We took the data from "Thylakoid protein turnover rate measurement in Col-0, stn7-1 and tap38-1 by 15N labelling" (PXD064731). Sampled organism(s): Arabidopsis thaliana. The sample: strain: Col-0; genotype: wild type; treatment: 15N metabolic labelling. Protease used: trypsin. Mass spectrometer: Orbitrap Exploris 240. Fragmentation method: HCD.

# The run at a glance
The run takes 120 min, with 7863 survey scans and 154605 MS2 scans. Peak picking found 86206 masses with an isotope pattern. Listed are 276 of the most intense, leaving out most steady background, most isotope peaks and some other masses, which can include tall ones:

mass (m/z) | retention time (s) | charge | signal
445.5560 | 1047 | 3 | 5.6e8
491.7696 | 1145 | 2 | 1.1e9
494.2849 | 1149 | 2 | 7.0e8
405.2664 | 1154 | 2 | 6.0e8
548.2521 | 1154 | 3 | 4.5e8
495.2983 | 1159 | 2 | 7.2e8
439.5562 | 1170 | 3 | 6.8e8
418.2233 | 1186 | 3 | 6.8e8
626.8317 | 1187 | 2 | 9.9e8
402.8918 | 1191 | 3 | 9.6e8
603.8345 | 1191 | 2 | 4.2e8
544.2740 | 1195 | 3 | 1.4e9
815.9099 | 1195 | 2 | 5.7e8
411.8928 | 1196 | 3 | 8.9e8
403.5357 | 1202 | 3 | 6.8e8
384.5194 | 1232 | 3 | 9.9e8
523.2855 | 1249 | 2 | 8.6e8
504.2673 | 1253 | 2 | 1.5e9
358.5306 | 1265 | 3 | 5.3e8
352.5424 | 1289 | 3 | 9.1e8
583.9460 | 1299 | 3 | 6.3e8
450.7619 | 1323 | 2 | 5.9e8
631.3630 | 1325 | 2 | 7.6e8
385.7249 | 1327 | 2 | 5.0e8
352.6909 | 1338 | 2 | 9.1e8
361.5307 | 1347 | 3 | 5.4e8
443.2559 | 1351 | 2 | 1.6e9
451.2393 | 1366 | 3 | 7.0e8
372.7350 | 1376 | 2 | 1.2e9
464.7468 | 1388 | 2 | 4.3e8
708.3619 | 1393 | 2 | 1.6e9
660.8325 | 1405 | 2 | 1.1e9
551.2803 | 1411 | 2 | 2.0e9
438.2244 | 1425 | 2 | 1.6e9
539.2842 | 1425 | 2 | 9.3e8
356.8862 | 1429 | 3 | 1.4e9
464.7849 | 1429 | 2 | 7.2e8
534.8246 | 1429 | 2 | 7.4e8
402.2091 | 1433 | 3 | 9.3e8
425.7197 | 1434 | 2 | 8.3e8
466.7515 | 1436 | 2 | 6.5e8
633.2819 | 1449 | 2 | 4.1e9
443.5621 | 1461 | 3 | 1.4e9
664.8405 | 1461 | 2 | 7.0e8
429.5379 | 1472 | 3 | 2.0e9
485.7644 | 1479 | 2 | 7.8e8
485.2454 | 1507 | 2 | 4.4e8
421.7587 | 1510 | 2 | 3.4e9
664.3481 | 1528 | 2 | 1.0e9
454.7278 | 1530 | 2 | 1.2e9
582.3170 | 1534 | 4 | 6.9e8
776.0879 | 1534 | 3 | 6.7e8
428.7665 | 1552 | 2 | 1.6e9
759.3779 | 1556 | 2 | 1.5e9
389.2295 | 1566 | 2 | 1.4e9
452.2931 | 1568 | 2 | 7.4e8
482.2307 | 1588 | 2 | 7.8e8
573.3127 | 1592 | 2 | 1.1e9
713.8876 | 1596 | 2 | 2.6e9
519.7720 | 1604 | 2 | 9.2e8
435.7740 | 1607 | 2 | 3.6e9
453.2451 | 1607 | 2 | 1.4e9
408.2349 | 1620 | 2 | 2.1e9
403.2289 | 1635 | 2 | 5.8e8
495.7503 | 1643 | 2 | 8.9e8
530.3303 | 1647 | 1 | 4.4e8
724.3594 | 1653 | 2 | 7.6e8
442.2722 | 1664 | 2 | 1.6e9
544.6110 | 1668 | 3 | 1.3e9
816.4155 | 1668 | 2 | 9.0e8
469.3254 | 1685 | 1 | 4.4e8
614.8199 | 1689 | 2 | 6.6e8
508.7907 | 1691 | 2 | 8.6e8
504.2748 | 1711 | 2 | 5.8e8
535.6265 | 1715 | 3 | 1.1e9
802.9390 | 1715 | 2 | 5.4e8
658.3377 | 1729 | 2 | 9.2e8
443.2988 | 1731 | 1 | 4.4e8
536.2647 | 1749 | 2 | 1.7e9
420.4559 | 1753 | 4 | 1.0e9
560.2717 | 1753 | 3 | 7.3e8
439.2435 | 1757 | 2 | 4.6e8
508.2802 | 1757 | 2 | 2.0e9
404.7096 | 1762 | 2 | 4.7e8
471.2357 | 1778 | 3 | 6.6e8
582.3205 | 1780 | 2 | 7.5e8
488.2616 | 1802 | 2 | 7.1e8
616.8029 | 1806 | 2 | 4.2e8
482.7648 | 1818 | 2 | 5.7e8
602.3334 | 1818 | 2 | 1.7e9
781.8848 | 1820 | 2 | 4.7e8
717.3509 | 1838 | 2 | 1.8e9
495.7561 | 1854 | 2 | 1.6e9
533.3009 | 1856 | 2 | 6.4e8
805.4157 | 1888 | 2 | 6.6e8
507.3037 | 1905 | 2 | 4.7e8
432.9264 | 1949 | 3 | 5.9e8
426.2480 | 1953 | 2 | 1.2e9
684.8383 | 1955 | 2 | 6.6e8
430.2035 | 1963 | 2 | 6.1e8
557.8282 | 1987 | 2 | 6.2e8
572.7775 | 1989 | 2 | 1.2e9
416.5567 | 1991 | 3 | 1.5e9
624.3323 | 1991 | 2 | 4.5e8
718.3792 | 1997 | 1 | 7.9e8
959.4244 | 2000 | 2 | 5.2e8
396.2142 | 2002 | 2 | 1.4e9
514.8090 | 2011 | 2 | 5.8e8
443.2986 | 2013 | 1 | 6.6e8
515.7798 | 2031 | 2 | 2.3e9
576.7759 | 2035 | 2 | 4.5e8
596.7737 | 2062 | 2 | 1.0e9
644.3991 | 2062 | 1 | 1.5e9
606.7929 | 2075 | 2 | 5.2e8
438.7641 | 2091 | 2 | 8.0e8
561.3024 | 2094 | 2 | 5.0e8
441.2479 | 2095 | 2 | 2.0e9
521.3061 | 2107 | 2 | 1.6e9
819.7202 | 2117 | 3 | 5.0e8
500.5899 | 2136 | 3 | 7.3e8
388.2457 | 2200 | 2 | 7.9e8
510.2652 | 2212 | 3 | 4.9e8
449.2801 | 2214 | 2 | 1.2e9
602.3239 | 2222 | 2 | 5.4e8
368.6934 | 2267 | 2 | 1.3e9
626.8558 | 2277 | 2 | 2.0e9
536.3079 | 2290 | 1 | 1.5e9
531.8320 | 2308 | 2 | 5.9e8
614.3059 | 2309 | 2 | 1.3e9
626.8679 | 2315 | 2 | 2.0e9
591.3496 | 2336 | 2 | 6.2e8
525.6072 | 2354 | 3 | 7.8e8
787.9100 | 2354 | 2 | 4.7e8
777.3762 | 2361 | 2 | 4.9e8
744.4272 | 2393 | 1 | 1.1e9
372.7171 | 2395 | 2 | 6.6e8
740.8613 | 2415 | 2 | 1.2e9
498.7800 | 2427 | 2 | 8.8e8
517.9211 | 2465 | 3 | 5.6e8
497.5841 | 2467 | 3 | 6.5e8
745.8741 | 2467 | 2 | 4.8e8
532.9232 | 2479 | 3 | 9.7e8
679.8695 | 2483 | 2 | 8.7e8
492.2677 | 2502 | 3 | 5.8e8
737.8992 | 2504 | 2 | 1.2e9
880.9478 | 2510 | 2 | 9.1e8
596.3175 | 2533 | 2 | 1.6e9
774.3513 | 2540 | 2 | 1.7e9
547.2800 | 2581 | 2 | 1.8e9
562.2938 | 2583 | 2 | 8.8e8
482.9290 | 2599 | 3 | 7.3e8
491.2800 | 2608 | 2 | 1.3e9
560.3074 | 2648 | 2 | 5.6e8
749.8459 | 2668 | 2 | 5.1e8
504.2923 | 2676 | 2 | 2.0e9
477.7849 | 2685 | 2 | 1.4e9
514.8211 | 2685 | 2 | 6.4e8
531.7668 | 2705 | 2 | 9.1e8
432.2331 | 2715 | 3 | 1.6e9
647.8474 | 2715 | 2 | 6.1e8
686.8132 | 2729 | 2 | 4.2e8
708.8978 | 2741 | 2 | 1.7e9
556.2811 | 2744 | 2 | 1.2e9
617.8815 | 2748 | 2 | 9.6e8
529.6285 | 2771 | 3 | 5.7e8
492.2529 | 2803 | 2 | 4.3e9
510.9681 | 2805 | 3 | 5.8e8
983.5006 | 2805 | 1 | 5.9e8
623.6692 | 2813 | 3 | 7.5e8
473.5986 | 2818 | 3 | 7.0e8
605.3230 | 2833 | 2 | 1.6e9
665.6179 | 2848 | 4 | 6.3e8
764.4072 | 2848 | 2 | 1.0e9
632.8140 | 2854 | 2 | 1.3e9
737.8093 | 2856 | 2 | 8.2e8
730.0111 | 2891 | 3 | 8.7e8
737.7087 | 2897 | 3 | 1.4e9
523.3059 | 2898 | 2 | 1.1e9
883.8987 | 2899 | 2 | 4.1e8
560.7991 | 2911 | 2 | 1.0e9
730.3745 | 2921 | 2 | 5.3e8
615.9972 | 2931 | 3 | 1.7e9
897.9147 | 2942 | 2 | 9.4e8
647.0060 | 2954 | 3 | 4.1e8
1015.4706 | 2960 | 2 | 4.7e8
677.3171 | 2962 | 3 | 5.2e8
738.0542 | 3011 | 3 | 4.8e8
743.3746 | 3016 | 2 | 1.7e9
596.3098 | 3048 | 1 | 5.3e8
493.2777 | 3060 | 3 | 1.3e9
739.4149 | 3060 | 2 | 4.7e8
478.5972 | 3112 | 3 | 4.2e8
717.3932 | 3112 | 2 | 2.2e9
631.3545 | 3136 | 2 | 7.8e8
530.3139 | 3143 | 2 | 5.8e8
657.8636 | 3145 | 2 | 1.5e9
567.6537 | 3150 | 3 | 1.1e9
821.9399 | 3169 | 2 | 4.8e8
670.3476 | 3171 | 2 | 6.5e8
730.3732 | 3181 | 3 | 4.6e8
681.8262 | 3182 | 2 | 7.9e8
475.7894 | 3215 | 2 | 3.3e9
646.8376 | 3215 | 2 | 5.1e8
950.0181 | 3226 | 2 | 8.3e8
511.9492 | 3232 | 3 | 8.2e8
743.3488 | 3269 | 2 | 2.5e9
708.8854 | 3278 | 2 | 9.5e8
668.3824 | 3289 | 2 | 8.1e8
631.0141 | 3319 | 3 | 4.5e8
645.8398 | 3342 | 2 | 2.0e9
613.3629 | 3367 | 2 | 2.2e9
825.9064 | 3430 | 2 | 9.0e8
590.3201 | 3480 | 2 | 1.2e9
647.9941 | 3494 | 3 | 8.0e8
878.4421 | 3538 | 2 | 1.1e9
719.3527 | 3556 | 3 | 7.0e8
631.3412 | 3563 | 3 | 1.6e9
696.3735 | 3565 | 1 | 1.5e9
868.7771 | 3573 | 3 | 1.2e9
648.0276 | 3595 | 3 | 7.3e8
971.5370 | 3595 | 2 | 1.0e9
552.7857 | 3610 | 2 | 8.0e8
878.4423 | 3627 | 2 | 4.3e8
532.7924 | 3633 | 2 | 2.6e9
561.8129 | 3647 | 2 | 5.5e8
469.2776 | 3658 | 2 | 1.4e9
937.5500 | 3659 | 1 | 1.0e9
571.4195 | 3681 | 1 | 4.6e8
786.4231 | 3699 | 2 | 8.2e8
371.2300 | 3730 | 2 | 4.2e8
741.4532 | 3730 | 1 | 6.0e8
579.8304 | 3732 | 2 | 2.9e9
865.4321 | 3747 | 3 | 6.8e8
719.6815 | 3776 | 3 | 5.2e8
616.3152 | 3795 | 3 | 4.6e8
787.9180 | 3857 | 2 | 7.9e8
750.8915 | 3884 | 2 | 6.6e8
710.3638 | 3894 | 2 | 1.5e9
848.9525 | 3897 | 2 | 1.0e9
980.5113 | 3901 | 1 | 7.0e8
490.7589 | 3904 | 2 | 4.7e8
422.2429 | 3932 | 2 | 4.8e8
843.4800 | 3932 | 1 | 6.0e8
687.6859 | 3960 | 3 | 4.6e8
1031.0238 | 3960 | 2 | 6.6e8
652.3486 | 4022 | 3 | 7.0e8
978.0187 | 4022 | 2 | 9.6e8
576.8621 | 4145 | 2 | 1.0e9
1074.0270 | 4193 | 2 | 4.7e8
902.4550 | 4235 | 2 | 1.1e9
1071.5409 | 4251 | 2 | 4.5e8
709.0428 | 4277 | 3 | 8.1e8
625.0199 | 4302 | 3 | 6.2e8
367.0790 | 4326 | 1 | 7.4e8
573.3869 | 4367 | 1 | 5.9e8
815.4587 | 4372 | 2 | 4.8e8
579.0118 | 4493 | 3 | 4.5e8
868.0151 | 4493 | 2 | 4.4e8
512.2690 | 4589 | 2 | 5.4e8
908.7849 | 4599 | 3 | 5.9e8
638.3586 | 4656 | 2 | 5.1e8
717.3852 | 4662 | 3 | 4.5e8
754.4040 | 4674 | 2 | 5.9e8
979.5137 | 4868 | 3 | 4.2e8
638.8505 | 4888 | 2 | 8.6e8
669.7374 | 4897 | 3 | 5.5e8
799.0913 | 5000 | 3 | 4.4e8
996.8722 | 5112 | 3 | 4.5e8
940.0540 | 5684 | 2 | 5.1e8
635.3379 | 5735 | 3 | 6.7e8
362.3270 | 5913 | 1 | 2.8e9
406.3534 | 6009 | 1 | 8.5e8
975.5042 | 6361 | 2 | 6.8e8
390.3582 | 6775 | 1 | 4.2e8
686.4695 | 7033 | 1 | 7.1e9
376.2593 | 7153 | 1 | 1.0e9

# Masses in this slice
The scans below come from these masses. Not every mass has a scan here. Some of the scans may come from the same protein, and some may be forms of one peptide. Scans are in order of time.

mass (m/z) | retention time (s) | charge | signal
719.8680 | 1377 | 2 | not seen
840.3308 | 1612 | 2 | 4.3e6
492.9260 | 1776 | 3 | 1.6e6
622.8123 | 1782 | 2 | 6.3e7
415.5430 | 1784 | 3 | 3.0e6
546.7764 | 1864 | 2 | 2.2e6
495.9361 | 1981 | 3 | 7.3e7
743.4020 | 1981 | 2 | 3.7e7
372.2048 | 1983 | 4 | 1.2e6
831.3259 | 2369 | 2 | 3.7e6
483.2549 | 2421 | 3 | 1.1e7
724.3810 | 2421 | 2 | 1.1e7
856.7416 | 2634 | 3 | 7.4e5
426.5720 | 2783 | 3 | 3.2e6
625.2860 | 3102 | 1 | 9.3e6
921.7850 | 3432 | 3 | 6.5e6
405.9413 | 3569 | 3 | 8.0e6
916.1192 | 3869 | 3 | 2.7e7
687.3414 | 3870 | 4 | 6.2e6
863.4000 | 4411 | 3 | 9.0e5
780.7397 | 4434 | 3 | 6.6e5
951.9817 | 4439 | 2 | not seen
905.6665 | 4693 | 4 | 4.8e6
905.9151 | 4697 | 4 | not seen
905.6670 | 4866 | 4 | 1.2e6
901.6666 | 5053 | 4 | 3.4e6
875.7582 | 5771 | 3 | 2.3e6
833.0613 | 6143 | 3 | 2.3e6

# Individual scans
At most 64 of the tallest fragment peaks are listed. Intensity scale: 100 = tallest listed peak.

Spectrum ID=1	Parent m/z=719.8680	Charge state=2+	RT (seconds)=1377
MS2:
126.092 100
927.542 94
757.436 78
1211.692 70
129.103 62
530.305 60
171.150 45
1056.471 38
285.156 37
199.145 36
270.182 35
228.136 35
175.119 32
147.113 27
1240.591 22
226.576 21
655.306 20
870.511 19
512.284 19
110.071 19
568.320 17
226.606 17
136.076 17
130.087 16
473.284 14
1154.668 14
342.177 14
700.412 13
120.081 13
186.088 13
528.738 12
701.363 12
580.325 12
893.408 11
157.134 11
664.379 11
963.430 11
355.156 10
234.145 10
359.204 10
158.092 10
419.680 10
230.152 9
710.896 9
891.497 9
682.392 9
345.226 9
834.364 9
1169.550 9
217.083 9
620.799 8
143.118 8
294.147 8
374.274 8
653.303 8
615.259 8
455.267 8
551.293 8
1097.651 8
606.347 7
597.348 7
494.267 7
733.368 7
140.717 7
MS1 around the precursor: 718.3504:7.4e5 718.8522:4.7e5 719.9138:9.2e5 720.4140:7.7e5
Top candidate: VVAIYC(cam)DEDKVK
How sure: high, 99%
Annotation: y1-H2O 129.103, y1-NH3 130.087, imm(Y) 136.076, y1 147.113, a2 171.150, b2 199.145, b3 270.182, y3 374.274, y8(2+) 528.738, y10(2+) 620.799, y6 733.368, y7 893.408, y8 1056.471, y9 1169.550, y10 1240.591

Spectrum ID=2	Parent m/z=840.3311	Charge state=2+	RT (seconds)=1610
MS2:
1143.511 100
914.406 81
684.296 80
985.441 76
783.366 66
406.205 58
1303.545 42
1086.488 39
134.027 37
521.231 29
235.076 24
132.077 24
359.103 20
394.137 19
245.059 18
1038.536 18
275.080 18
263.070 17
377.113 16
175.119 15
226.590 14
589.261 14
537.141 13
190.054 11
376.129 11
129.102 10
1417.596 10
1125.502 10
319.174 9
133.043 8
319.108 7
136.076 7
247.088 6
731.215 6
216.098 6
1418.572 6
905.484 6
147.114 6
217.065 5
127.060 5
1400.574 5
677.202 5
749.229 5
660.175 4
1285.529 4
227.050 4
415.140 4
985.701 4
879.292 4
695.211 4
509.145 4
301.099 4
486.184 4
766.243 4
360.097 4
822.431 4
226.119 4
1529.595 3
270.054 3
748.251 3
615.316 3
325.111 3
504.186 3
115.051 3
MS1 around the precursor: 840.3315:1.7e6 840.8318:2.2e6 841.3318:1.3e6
Top candidate: not identified

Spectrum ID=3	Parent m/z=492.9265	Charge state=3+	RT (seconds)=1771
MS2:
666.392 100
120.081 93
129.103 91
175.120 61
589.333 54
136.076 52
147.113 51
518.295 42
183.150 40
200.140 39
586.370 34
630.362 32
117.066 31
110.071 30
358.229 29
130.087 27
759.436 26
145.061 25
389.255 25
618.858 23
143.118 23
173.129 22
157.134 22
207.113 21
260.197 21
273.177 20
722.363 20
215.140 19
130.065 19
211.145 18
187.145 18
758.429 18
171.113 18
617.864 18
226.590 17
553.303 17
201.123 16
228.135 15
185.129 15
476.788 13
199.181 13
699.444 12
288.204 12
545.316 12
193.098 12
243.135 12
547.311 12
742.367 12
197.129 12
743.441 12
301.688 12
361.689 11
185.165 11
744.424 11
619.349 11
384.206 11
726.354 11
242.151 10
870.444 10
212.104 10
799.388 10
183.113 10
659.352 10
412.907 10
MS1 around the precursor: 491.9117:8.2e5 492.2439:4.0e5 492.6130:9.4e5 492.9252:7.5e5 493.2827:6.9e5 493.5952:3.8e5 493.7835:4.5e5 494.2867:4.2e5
Top candidate: PILNDEEYDKLK
How sure: medium, 75%
Annotation: y1-H2O 129.103, y1-NH3 130.087, imm(Y) 136.076, y1 147.113, a2 183.150, b2 211.145, y2 260.197, b5 553.303, y5 666.392

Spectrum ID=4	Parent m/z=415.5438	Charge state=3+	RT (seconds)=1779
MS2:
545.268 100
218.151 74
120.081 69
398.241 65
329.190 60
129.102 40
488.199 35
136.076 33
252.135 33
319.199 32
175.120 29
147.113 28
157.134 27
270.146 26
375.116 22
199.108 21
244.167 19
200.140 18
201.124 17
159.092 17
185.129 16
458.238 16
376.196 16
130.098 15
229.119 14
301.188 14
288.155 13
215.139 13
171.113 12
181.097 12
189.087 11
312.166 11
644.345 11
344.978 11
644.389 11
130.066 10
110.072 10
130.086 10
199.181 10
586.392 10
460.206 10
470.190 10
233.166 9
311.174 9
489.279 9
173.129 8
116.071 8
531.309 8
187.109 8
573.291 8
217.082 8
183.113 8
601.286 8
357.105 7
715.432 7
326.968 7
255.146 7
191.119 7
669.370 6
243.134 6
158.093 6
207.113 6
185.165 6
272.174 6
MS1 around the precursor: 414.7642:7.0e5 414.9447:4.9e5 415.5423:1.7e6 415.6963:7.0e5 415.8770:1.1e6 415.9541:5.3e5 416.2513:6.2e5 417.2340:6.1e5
Top candidate: IDGSDIVSEGPR
How sure: high, 99%
Annotation: y1-NH3 158.093, y1 175.120, a2 201.124, b2 229.119, y2-NH3 255.146, y2 272.174, y3-NH3 312.166, y3 329.190, internal DGSD 375.116, y4 458.238, a5 460.206, b5-H2O 470.190, b5 488.199, y5 545.268, a6 573.291, b6 601.286, y6 644.345

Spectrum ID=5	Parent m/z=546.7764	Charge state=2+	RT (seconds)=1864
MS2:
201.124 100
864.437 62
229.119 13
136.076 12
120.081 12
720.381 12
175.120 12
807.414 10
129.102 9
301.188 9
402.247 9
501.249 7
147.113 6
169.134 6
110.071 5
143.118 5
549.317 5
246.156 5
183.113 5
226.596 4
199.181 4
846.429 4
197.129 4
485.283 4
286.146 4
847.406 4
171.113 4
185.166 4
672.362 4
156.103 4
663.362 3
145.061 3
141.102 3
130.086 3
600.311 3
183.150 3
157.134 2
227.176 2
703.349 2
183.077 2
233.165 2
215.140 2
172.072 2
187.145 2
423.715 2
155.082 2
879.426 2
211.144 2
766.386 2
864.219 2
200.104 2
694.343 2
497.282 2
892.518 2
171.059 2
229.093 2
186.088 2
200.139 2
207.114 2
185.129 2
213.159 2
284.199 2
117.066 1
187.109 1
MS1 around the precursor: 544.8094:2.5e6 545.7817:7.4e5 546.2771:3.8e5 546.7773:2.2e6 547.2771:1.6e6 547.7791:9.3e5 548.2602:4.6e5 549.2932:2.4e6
Top candidate: DIGSGNFGVAR
How sure: high, 99%
Annotation: internal GS-CO 117.066, imm(F) 120.081, internal IG-CO 143.118, internal GS 145.061, internal IG 171.113, internal GN 172.072, y1 175.120, a2 201.124, b2 229.119, y2 246.156, y4 402.247, y9-H2O(2+) 423.715, y5 549.317, y6 663.362, y7-NH3 703.349, y7 720.381, y8 807.414, y9-H2O 846.429, y9 864.437

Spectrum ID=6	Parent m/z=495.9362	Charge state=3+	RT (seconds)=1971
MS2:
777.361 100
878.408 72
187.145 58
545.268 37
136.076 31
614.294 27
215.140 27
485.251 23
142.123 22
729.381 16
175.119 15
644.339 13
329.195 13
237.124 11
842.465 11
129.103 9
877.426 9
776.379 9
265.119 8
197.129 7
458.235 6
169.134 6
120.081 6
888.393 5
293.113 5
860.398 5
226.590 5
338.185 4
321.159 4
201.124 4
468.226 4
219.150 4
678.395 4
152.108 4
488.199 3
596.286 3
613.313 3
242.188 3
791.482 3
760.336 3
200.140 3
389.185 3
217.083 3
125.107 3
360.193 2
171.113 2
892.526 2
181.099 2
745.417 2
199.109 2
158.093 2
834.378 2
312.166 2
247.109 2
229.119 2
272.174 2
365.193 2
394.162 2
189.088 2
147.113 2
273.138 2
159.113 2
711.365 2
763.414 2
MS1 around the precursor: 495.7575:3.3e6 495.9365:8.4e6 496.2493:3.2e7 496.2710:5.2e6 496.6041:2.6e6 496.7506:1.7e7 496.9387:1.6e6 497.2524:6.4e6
Relative to scan 4, this peptide measures about 241.18 Da heavier. The peaks in common include scan 4's y1, y2, y3, y4, y5 and y6. Moved by the same mass: scan 4's b5 to 729.381 (b7 here), b6 to 842.465 (b8 here).
Top candidate: LKIDGSDIVSEGPR
How sure: high, 99%
Annotation: y1-NH3 158.093, b3-H2O(2+) 169.134, y1 175.119, b2 242.188, y2 272.174, y5(2+) 273.138, y3-NH3 312.166, y3 329.195, b7(2+) 365.193, y4 458.235, y5 545.268, y12-NH3(2+) 614.294, y6 644.339, b7-H2O 711.365, b7 729.381, b8 842.465

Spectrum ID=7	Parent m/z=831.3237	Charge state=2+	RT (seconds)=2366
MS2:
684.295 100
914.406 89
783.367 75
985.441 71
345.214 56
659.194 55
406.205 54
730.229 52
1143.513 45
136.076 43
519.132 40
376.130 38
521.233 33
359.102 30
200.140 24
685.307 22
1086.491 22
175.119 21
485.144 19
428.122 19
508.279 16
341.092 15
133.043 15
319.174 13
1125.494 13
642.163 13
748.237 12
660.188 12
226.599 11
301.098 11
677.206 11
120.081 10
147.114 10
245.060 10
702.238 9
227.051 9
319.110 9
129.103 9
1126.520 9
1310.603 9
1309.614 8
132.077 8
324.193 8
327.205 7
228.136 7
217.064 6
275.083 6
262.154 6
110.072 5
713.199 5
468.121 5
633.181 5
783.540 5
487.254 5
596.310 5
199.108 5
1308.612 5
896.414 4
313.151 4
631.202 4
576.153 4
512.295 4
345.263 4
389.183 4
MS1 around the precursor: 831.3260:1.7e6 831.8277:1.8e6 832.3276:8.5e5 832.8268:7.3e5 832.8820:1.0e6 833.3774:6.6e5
Top candidate: C(pyrocam)TNC(cam)GTAMVYDSGSR
How sure: medium, 75%
Annotation: imm(C(cam)) 133.043, imm(Y) 136.076, y1 175.119, a2 217.064, b2-H2O 227.051, b2 245.060, y2 262.154, internal NC(cam) 275.083, internal C(cam)GT-H2O 301.098, internal C(cam)GT 319.110, y3 319.174, b3-H2O 341.092, b3 359.102, internal TNC(cam) 376.130, y4-NH3 389.183, y4 406.205, b4 519.132, y5 521.233, b5 576.153, b6-H2O 659.194, b6 677.206, y6 684.295, b7-H2O 730.229, b7 748.237, y7 783.367, y8 914.406, y9 985.441, y10 1086.491, y11-H2O 1125.494, y11 1143.513

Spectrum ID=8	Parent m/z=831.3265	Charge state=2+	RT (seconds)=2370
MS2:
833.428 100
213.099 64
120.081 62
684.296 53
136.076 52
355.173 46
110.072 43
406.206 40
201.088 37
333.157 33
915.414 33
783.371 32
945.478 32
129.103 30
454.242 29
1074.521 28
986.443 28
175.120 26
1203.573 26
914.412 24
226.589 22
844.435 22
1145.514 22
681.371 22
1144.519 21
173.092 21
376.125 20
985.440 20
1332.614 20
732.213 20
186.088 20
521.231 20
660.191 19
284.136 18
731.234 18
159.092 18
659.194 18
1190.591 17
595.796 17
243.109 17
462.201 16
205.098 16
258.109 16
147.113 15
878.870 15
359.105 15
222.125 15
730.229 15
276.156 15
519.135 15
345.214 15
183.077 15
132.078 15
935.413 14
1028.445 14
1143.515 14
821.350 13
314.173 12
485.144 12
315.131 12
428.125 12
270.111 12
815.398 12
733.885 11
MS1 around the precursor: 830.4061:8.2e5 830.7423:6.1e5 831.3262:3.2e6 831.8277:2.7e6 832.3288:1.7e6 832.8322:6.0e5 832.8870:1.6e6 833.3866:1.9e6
Top candidate: C(cam)TN(-nh3)C(cam)GTAMVYDSGSR
How sure: medium, 75%
Annotation: imm(Y) 136.076, y1 175.120, b3 359.105, y4 406.206, b4 519.135, y5 521.231, b6-H2O 659.194, y6 684.296, b7-H2O 730.229, y7 783.371, y8 914.412, y9 985.440, y11 1143.515

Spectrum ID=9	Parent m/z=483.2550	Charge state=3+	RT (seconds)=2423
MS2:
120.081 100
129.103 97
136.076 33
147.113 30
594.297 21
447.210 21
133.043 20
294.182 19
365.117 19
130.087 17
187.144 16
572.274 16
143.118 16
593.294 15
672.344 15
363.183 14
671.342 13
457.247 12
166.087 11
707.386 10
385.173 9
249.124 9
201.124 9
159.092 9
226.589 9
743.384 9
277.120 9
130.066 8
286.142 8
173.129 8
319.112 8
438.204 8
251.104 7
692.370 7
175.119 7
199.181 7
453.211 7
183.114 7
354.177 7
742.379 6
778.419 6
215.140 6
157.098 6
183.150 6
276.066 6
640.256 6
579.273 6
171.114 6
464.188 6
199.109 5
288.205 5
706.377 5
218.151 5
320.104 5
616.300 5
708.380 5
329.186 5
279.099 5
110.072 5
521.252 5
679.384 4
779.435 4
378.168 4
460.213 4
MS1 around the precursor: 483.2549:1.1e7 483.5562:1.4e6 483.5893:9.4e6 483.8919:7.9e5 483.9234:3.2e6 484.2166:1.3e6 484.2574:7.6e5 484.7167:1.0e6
Top candidate: KVYSDLAVDYFK
How sure: high, 99%
Annotation: imm(F) 120.081, y1-H2O 129.103, y1-NH3 130.087, imm(Y) 136.076, y1 147.113, internal AVD 286.142, y2 294.182, y6-NH3(2+) 363.183, internal VDY 378.168, y3 457.247, y4 572.274, b5 593.294, y5 671.342, b6 706.377, y6 742.379

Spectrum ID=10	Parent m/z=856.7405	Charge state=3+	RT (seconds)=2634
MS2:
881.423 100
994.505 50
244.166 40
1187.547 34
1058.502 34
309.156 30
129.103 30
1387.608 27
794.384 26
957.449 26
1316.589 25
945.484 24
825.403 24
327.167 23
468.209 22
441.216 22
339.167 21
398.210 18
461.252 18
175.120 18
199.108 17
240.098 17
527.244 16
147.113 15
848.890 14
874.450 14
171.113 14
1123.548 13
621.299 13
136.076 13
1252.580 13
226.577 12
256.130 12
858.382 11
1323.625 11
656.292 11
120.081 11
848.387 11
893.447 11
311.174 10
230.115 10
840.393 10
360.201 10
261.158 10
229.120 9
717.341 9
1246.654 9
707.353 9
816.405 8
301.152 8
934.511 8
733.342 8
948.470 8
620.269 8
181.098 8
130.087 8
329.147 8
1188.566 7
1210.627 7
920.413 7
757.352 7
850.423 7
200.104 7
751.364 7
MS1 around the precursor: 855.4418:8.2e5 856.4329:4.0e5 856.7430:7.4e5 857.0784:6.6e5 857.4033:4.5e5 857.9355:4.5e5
Top candidate: ATTEQSVGGDNVDSNVLPYC(cam)SINK
How sure: fairly high, 90%
Annotation: y1-H2O 129.103, y1-NH3 130.087, imm(Y) 136.076, y1 147.113, b3-H2O 256.130, y2 261.158, internal SNV 301.152, internal DNV 329.147, y7(2+) 441.216, y5 621.299, b7 717.341, y7 881.423, y8 994.505

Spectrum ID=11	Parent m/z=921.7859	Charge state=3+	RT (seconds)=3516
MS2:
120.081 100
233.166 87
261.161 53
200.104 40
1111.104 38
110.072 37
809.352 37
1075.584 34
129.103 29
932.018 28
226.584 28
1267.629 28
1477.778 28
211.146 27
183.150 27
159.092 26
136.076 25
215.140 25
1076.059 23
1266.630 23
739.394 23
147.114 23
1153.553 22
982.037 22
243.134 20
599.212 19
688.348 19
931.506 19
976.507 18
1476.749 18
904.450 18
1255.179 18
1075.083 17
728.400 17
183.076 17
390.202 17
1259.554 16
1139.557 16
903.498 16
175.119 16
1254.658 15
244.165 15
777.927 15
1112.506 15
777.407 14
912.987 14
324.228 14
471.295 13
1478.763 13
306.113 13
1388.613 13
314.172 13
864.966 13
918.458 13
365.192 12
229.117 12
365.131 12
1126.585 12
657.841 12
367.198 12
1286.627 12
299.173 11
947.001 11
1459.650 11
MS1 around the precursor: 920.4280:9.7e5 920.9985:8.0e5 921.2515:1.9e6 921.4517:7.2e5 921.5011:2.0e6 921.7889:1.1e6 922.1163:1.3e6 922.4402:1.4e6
Top candidate: FLEASM(ox)AYVSGNPILNDEEYDKLK via the M+1 peak
How sure: low, 55%
Annotation: imm(F) 120.081, y1-H2O 129.103, imm(Y) 136.076, y1 147.114, a2 233.166, b2 261.161, internal ASM(ox) 306.113, internal LEA 314.172, internal PIL 324.228, b3 390.202, y6-H2O 777.407, y9 1153.553, y10 1266.630, y10+i 1267.629, y12 1476.749

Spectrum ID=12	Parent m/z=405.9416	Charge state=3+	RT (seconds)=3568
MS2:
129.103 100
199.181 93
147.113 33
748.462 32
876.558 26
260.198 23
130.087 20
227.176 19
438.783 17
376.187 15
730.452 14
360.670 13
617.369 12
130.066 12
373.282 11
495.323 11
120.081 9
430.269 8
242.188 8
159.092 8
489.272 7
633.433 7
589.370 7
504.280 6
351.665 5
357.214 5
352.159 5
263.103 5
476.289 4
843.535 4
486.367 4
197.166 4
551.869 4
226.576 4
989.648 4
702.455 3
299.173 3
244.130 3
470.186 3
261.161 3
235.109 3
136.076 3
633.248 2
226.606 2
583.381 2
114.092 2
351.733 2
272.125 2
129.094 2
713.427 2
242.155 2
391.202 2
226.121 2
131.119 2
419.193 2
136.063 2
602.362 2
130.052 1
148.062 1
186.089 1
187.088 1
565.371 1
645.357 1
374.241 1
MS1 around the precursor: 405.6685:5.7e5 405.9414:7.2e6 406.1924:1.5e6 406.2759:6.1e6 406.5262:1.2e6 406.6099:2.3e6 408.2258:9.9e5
Top candidate: LIIKDFLILK
How sure: low, 50%
Next best: LILKDFLILK [low, 50%]
Mass alone cannot separate the I and L versions.
Annotation (best match): imm(F) 120.081, y1-H2O 129.103, y1-NH3 130.087, y1 147.113, a2 199.181, b2 227.176, internal DF-CO 235.109, y2-H2O 242.188, internal KD 244.130, y2 260.198, internal FL 261.161, internal DF 263.103, b6-NH3(2+) 357.214, y3 373.282, internal DFL 376.187, internal KDF 391.202, y7-NH3(2+) 430.269, y7(2+) 438.783, y4 486.367, internal DFLI 489.272, y8(2+) 495.323, internal IKDF 504.280, y9(2+) 551.869, b5-H2O 565.371, b5 583.381, y5 633.433, a6 702.455, b6-NH3 713.427, b6 730.452, y6 748.462, b7 843.535, y7 876.558, y8 989.648

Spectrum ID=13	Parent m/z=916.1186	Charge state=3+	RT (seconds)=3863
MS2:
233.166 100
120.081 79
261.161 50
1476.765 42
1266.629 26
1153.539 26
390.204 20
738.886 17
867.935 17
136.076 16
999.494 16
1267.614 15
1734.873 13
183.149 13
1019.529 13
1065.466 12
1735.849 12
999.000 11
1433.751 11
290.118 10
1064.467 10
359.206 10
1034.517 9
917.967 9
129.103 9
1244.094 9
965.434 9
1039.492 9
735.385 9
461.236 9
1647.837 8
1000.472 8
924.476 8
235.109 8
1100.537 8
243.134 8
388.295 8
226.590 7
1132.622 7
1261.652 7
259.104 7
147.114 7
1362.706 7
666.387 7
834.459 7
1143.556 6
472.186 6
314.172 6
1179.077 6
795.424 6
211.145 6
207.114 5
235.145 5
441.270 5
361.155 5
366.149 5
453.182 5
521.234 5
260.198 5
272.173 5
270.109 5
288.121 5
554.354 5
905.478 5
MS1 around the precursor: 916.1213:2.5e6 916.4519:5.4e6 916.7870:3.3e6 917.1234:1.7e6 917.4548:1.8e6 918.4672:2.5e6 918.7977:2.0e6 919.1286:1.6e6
Top candidate: FLEASMAYVSGNPILNDEEYDKLK
How sure: high, 99%
Annotation: imm(F) 120.081, y1-H2O 129.103, imm(Y) 136.076, y1 147.114, internal PI-CO 183.149, internal AY-CO 207.114, internal PI 211.145, a2 233.166, internal AY 235.109, internal LE 243.134, internal SGN 259.104, y2 260.198, b2 261.161, internal EAS-H2O 270.109, internal EAS 288.121, internal ASM 290.118, internal LEA 314.172, internal ASMA 361.155, internal MAY 366.149, y3 388.295, b3 390.204, internal SMAY 453.182, b4 461.236, y5 666.387, y12(2+) 738.886, y6 795.424, y15(2+) 867.935, y7 924.476, y17(2+) 999.000, y17(2+)+i 999.494, y18(2+) 1034.517, y8 1039.492, y20(2+) 1143.556, y9 1153.539, y21(2+) 1179.077, b22(2+) 1244.094, y10 1266.629, y12 1476.765, y14 1647.837, y15 1734.873

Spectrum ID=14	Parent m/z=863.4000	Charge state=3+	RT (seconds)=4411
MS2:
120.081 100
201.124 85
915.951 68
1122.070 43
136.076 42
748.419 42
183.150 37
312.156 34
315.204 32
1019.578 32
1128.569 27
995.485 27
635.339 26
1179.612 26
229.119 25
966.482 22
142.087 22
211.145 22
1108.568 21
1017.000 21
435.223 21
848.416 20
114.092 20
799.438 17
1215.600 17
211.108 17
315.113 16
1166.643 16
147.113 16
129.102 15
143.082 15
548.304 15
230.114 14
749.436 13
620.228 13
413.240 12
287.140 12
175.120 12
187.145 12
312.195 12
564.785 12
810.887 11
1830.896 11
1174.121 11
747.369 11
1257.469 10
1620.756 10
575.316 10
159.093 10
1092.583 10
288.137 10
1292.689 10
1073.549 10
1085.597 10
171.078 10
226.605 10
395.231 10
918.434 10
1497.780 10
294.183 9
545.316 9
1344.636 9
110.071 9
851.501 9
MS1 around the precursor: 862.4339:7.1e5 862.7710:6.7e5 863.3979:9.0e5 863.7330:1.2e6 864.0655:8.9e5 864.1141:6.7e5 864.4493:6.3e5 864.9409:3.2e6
Top candidate: GPC(cam)PNC(cam)GTENTSFFGTILSISSGGK
How sure: fairly high, 90%
Annotation: imm(F) 120.081, y1-H2O 129.102, y1 147.113, b3 315.113, y5 435.223, y6 548.304, y12-NH3(2+) 575.316, y7 635.339, y8 748.419, y11 1019.578, y12 1166.643, b12-H2O 1257.469

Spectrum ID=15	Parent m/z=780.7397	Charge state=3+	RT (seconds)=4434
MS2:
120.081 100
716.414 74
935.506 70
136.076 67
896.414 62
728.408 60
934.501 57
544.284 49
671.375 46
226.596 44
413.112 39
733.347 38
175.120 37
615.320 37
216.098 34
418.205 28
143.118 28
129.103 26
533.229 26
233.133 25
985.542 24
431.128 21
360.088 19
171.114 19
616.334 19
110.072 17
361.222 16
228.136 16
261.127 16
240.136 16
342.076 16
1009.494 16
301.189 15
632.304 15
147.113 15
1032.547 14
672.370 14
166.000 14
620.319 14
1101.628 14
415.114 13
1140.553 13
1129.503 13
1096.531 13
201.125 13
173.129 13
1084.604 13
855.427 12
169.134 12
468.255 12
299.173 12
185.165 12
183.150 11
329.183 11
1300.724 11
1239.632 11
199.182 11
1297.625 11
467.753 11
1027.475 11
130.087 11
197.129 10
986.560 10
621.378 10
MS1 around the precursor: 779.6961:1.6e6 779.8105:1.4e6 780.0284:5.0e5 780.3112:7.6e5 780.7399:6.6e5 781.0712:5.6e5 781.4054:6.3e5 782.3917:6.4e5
Top candidate: AAFGLGVAATALNSSLYTVDGGER
How sure: fairly high, 90%
Annotation: imm(F) 120.081, imm(Y) 136.076, y1 175.120, internal GLG 228.136, internal ALN 299.173, y4 418.205, y5 533.229, b7 616.334, y6 632.304, y7 733.347, y8 896.414, y9 1009.494, y10 1096.531, y12 1297.625

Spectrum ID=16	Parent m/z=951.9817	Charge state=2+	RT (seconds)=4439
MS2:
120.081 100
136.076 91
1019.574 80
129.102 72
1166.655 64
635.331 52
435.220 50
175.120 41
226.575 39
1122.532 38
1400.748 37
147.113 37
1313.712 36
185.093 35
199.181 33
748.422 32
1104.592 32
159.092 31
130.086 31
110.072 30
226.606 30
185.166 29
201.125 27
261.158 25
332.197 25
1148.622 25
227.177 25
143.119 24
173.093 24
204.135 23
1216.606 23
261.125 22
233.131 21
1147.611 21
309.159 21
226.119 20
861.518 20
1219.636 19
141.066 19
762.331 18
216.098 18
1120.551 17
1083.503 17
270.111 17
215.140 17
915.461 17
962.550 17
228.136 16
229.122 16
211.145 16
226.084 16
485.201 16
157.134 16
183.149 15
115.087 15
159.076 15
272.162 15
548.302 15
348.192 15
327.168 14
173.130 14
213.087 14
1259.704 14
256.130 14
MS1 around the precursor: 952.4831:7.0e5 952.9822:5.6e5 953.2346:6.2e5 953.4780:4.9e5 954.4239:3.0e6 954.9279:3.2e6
Against scan 14, the neutral mass is about 685.23 Da lighter. The peaks in common include scan 14's y1, y5, y6, y7, y8, y11 and y12.
Top candidate: GTENTSFFGTILSISSGGK
How sure: high, 99%
Annotation: imm(F) 120.081, y1-H2O 129.102, y1-NH3 130.086, b2-H2O 141.066, y1 147.113, b2 159.076, internal LS-CO 173.130, internal IL-CO 199.181, internal LS 201.125, y2 204.135, internal TI 215.140, internal NT 216.098, internal IL 227.177, y3 261.158, b3-H2O 270.111, internal GTI 272.162, y4 348.192, y5 435.220, b5-H2O 485.201, y6 548.302, y7 635.331, y8 748.422, y9 861.518, y10 962.550, y11 1019.574, y12-H2O 1148.622, y12 1166.655, y13 1313.712, y14 1400.748

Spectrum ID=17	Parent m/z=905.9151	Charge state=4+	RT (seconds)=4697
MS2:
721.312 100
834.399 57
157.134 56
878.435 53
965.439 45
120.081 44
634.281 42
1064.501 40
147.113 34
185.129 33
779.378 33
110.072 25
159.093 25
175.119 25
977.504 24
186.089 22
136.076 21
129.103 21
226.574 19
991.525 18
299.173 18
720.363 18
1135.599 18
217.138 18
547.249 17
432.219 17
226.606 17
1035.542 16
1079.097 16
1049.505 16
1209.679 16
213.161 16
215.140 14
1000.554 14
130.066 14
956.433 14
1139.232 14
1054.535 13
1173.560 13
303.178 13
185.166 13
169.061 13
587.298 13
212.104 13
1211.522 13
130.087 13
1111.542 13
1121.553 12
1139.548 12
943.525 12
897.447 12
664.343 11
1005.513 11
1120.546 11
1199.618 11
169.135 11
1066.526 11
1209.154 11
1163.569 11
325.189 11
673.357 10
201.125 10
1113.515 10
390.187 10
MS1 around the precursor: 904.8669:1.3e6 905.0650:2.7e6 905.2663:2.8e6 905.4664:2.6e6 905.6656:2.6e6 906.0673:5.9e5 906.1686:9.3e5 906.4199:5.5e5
Top candidate: AIMSNEEFDNLKEELM(ox)WEGSSVVMLSSDEQR via the M+1 peak
How sure: very low, 30%
Next best: AIM(ox)SNEEFDNLKEELMWEGSSVVMLSSDEQR via the M+1 peak [very low, 30%]; AIMSNEEFDNLKEELMW(ox)EGSSVVMLSSDEQR via the M+1 peak [very low, 15%]; AIMSN(deam)EEFDNLKEELM(ox)WEGSSVVMLSSDEQR [very low, 10%]
Annotation (best match): imm(F) 120.081, a2 157.134, imm(W) 159.093, y1 175.119, b2 185.129, y2 303.178, y3 432.219, y4 547.249, y5 634.281, y6 721.312, y7 834.399, y8 965.439, y9 1064.501, y10 1163.569

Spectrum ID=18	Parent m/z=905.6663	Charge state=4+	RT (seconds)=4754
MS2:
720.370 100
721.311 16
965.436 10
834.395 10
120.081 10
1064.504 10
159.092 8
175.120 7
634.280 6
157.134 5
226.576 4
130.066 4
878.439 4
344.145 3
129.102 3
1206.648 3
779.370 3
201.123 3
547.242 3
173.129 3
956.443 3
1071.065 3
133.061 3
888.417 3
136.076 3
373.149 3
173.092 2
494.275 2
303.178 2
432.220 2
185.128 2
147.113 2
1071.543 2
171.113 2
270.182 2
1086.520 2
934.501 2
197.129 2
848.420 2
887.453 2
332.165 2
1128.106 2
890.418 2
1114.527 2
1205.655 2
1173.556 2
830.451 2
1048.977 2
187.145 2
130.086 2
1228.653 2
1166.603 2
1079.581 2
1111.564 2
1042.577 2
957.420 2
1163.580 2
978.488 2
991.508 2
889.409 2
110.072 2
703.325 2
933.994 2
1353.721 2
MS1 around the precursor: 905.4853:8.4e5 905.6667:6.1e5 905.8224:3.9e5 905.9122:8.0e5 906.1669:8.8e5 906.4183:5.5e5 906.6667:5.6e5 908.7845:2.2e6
Top candidate: AIM(ox)SNEEFDNLKEELMWEGSSVVMLSSDEQR
How sure: fairly high, 85%
Annotation: imm(F) 120.081, a2 157.134, imm(W) 159.092, y1 175.120, b2 185.128, y2 303.178, b3 332.165, internal WEG 373.149, y3 432.220, y4 547.242, y5 634.280, y6 721.311, y7 834.395, b15(2+) 890.418, y8 965.436, b17(2+) 1048.977, y9 1064.504, y10 1163.580

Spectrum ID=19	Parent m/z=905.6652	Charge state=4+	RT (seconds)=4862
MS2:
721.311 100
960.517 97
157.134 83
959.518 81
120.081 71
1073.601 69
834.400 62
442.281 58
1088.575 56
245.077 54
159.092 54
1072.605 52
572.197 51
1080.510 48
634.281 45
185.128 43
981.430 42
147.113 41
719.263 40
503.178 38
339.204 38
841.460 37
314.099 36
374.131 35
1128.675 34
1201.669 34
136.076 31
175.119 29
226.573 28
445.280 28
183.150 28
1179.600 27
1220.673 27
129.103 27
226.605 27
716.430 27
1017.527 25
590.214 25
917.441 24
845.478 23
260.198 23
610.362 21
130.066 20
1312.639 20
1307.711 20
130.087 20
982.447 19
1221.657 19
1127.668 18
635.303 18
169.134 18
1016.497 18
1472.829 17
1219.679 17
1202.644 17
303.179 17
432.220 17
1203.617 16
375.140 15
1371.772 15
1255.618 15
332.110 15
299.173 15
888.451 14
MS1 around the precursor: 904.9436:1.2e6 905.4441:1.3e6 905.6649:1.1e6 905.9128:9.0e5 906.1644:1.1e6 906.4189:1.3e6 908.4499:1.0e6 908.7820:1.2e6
The same precursor as scan 18, but 2 min later. A modification may sit on another residue here, which would move the fragments between the two sites. The peaks in common include that scan's b2, y1, y2, y3, y5, y6 and y7.
Top candidate: AIMSNEEFDNLKEELMWEGSSVVM(ox)LSSDEQR
How sure: fairly high, 90%
Annotation: imm(F) 120.081, a2 157.134, imm(W) 159.092, y1 175.119, b2 185.128, y2 303.179, internal SDE-H2O 314.099, internal SDE 332.110, y3 432.220, y5 634.281, y6 721.311, y7 834.400, y8 981.430, y9-CH4SO 1016.497

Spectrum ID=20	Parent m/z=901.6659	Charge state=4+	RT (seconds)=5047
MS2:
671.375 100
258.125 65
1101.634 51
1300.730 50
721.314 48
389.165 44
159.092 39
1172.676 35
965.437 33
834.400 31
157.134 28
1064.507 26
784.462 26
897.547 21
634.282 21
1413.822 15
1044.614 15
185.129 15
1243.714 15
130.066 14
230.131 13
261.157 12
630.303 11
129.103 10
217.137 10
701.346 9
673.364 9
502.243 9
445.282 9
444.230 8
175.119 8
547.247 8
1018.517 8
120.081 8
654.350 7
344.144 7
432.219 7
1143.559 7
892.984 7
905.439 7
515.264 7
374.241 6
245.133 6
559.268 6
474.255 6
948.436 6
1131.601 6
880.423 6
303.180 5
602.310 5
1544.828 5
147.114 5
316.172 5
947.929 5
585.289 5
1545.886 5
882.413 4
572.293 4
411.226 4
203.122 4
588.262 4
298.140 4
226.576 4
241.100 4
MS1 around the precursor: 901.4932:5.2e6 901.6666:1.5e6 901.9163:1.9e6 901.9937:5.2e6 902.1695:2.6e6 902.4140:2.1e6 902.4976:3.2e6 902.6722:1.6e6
Against scan 19, the neutral mass is about 16.00 Da lighter. Shared peaks include scan 19's b2, y1, y2, y3, y5, y6 and y7. Moved by the same mass: that scan's y8 to 965.437.
Top candidate: AIMSNEEFDNLKEELMWEGSSVVMLSSDEQR
How sure: fairly high, 90%
Annotation: imm(F) 120.081, a2 157.134, imm(W) 159.092, y1 175.119, b2 185.129, y2 303.180, b3 316.172, y3 432.219, y4 547.247, y5 634.282, y6 721.314, y7 834.400, b15(2+) 882.413, b16(2+) 947.929, b16(2+)+i 948.436, y8 965.437, y9 1064.507
Looks chimeric with: WAMLGAAGFIIPEALNK, 2+, precursor 901.49. Ions: y1 147.114, b2 258.125, y2 261.157, y3 374.241, b3 389.165, b5 559.268, y6 671.375, b7 701.346, y7 784.462, y8 897.547, b9 905.439, b10 1018.517, y9 1044.614, y10 1101.634, b11 1131.601, y11 1172.676, y12 1243.714, y13 1300.730, y14 1413.822

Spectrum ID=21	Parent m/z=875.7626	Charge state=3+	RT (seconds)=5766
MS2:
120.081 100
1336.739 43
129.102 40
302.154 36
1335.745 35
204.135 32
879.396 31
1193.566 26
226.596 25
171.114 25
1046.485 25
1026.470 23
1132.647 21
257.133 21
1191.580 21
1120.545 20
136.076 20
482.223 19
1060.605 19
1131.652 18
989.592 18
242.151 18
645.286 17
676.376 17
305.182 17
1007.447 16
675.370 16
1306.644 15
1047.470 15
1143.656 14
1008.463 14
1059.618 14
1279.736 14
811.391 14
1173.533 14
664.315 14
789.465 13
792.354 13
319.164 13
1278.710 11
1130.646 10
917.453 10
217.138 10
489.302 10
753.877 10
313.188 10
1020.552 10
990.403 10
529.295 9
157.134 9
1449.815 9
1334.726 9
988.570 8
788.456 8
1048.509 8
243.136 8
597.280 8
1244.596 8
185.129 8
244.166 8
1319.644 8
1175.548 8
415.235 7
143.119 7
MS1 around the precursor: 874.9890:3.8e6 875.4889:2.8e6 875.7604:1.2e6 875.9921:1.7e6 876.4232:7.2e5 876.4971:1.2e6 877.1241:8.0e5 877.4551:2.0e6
Top candidate: KTIGEMEQEFLQALQSFYYDGK
How sure: high, 99%
Annotation: imm(F) 120.081, y1-H2O 129.102, imm(Y) 136.076, y2 204.135, internal LQA 313.188, y3 319.164, y4 482.223, b5 529.295, b10(2+) 597.280, y5 645.286, y6 792.354, y7 879.396, b8 917.453, y8-NH3 990.403, y8 1007.447, b9 1046.485, y9 1120.545, b10-H2O 1175.548, y10 1191.580, b10 1193.566, b11 1306.644, y11 1319.644
Looks chimeric with: VAMIGFAASLLGEALTGK, 2+, precursor 874.99. Ions: b2 171.114, b3 302.154, y3 305.182, y5 489.302, y7 675.370, y8 788.456, y10 988.570, y12 1130.646

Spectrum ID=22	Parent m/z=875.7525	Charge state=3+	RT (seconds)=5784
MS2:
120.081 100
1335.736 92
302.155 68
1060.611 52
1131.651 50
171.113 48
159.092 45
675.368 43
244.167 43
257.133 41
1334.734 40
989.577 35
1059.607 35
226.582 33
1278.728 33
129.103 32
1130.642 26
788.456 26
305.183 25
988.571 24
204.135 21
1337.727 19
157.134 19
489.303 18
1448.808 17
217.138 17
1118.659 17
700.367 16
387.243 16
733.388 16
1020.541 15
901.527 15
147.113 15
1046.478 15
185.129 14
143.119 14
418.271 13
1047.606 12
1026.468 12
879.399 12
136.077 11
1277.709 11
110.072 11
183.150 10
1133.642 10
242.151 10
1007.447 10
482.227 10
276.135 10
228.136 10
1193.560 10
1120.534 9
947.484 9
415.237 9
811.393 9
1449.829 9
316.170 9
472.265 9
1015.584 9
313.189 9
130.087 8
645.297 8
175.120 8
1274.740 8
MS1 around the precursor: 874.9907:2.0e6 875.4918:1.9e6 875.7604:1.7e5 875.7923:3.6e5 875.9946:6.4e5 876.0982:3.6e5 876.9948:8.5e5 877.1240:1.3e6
Same precursor as scan 21 and at about the same time. Shared peaks include that scan's b9, b10, y2, y4, y5, y7, y8 and y9.
Top candidate: KTIGEMEQEFLQALQSFYYDGK
How sure: fairly high, 90%
Annotation: imm(F) 120.081, y1-H2O 129.103, y1-NH3 130.087, imm(Y) 136.077, y1 147.113, y2 204.135, y4 482.227, y5 645.297, y7 879.399, y8 1007.447, b9 1046.478, y9 1120.534, b10 1193.560
Looks chimeric with: VAMIGFAASLLGEALTGK, 2+, precursor 874.99. Ions: b2 171.113, b3 302.155, y3 305.183, b4 415.237, y4 418.271, b5 472.265, y5 489.303, y7 675.368, y8 788.456, y10 988.571, y11 1059.607, y12 1130.642, y13 1277.709, y14 1334.734

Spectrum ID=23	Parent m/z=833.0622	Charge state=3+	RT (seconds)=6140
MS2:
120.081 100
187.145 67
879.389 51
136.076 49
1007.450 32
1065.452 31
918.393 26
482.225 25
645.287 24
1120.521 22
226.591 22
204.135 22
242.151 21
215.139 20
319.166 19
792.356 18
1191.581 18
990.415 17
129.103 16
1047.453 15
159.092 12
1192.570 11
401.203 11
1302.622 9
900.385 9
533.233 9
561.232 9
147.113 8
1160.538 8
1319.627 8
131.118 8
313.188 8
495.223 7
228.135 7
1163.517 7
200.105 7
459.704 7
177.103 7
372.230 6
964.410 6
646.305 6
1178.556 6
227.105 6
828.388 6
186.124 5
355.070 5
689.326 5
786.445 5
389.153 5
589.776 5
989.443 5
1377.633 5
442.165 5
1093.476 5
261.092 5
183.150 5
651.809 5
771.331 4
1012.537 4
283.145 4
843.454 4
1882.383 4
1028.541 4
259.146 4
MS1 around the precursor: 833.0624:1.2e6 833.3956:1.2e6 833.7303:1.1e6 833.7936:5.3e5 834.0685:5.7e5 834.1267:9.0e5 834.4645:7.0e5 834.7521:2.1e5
Against scan 22, this peptide measures about 128.07 Da lighter. The peaks in common include scan 22's y1, y2, y4, y5, y7, y8 and y9. Moved by the same mass: scan 22's b9 to 918.393 (b8 here).
Top candidate: TIGEMEQEFLQALQSFYYDGK
How sure: high, 99%
Annotation: imm(F) 120.081, y1-H2O 129.103, imm(Y) 136.076, y1 147.113, y2-H2O 186.124, a2 187.145, internal QA 200.105, y2 204.135, b2 215.139, internal LQ 242.151, internal EM 261.092, internal LQA 313.188, y3 319.166, b4 401.203, internal YYD 442.165, y4 482.225, y8-H2O(2+) 495.223, internal SFYY 561.232, y5 645.287, y11-NH3(2+) 651.809, b7-H2O 771.331, y6 792.356, y7 879.389, b8-H2O 900.385, b8 918.393, y8-H2O 989.443, y8-NH3 990.415, y8 1007.450, b9-H2O 1047.453, b9 1065.452, y9 1120.521, b10-H2O 1160.538, y10 1191.581, y11 1319.627, b12 1377.633

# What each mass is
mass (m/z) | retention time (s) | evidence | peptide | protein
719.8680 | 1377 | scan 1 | VVAIYC(cam)DEDKVK | T10F20.8 protein (Q9LMS7)
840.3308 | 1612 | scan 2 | no label | -
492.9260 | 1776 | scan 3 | PILNDEEYDKLK (uncertain) | PGRL1A, if the peptide is right
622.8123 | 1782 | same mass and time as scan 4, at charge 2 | IDGSDIVSEGPR | PGRL1A
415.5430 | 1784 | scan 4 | IDGSDIVSEGPR | PGRL1A
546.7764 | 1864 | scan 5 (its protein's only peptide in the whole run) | DIGSGNFGVAR | SRK2E (or a close relative) (rests on one peptide)
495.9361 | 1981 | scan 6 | LKIDGSDIVSEGPR | PGRL1A
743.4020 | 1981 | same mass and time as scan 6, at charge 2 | LKIDGSDIVSEGPR | PGRL1A
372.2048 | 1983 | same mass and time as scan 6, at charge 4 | LKIDGSDIVSEGPR | PGRL1A
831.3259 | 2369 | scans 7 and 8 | C(pyrocam)TNC(cam)GTAMVYDSGSR (uncertain) | PGRL1A, if the peptide is right
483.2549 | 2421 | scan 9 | KVYSDLAVDYFK | PGRL1A
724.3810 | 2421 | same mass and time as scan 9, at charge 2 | KVYSDLAVDYFK | PGRL1A
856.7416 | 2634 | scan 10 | ATTEQSVGGDNVDSNVLPYC(cam)SINK | a variant or close relative of PGRL1A
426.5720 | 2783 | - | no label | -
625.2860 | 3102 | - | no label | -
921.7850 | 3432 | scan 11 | FLEASM(ox)AYVSGNPILNDEEYDKLK via the M+1 peak (uncertain) | PGRL1A, if the peptide is right
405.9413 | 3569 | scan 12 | LIIKDFLILK (I or L uncertain) | PGRL1A (or a close relative)
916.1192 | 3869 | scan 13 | FLEASMAYVSGNPILNDEEYDKLK | PGRL1A
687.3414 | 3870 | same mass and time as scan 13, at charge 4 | FLEASMAYVSGNPILNDEEYDKLK | PGRL1A
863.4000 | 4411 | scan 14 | GPC(cam)PNC(cam)GTENTSFFGTILSISSGGK | PGRL1A
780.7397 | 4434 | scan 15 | AAFGLGVAATALNSSLYTVDGGER | PHB4
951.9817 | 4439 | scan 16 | GTENTSFFGTILSISSGGK | PGRL1A
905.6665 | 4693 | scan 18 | AIM(ox)SNEEFDNLKEELMWEGSSVVMLSSDEQR | PGRL1A (or a close relative)
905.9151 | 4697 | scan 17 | AIMSNEEFDNLKEELM(ox)WEGSSVVMLSSDEQR via the M+1 peak (only a guess) | PGRL1A (or a close relative), if the peptide is right
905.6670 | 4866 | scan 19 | AIMSNEEFDNLKEELMWEGSSVVM(ox)LSSDEQR | PGRL1A (or a close relative)
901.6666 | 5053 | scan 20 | AIMSNEEFDNLKEELMWEGSSVVMLSSDEQR | PGRL1A (or a close relative)
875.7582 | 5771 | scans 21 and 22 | KTIGEMEQEFLQALQSFYYDGK | PGRL1A
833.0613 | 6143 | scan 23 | TIGEMEQEFLQALQSFYYDGK | PGRL1A

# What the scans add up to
- Scans 4, 6, 9, 10, 12, 13, 14, 16, 18, 19, 20, 21, 22 and 23: 11 peptides of PGR5-like protein 1A, chloroplastic (PGRL1A, Q8H112) or of its close relatives. Scans 3, 7, 8, 11 and 17 may belong here too.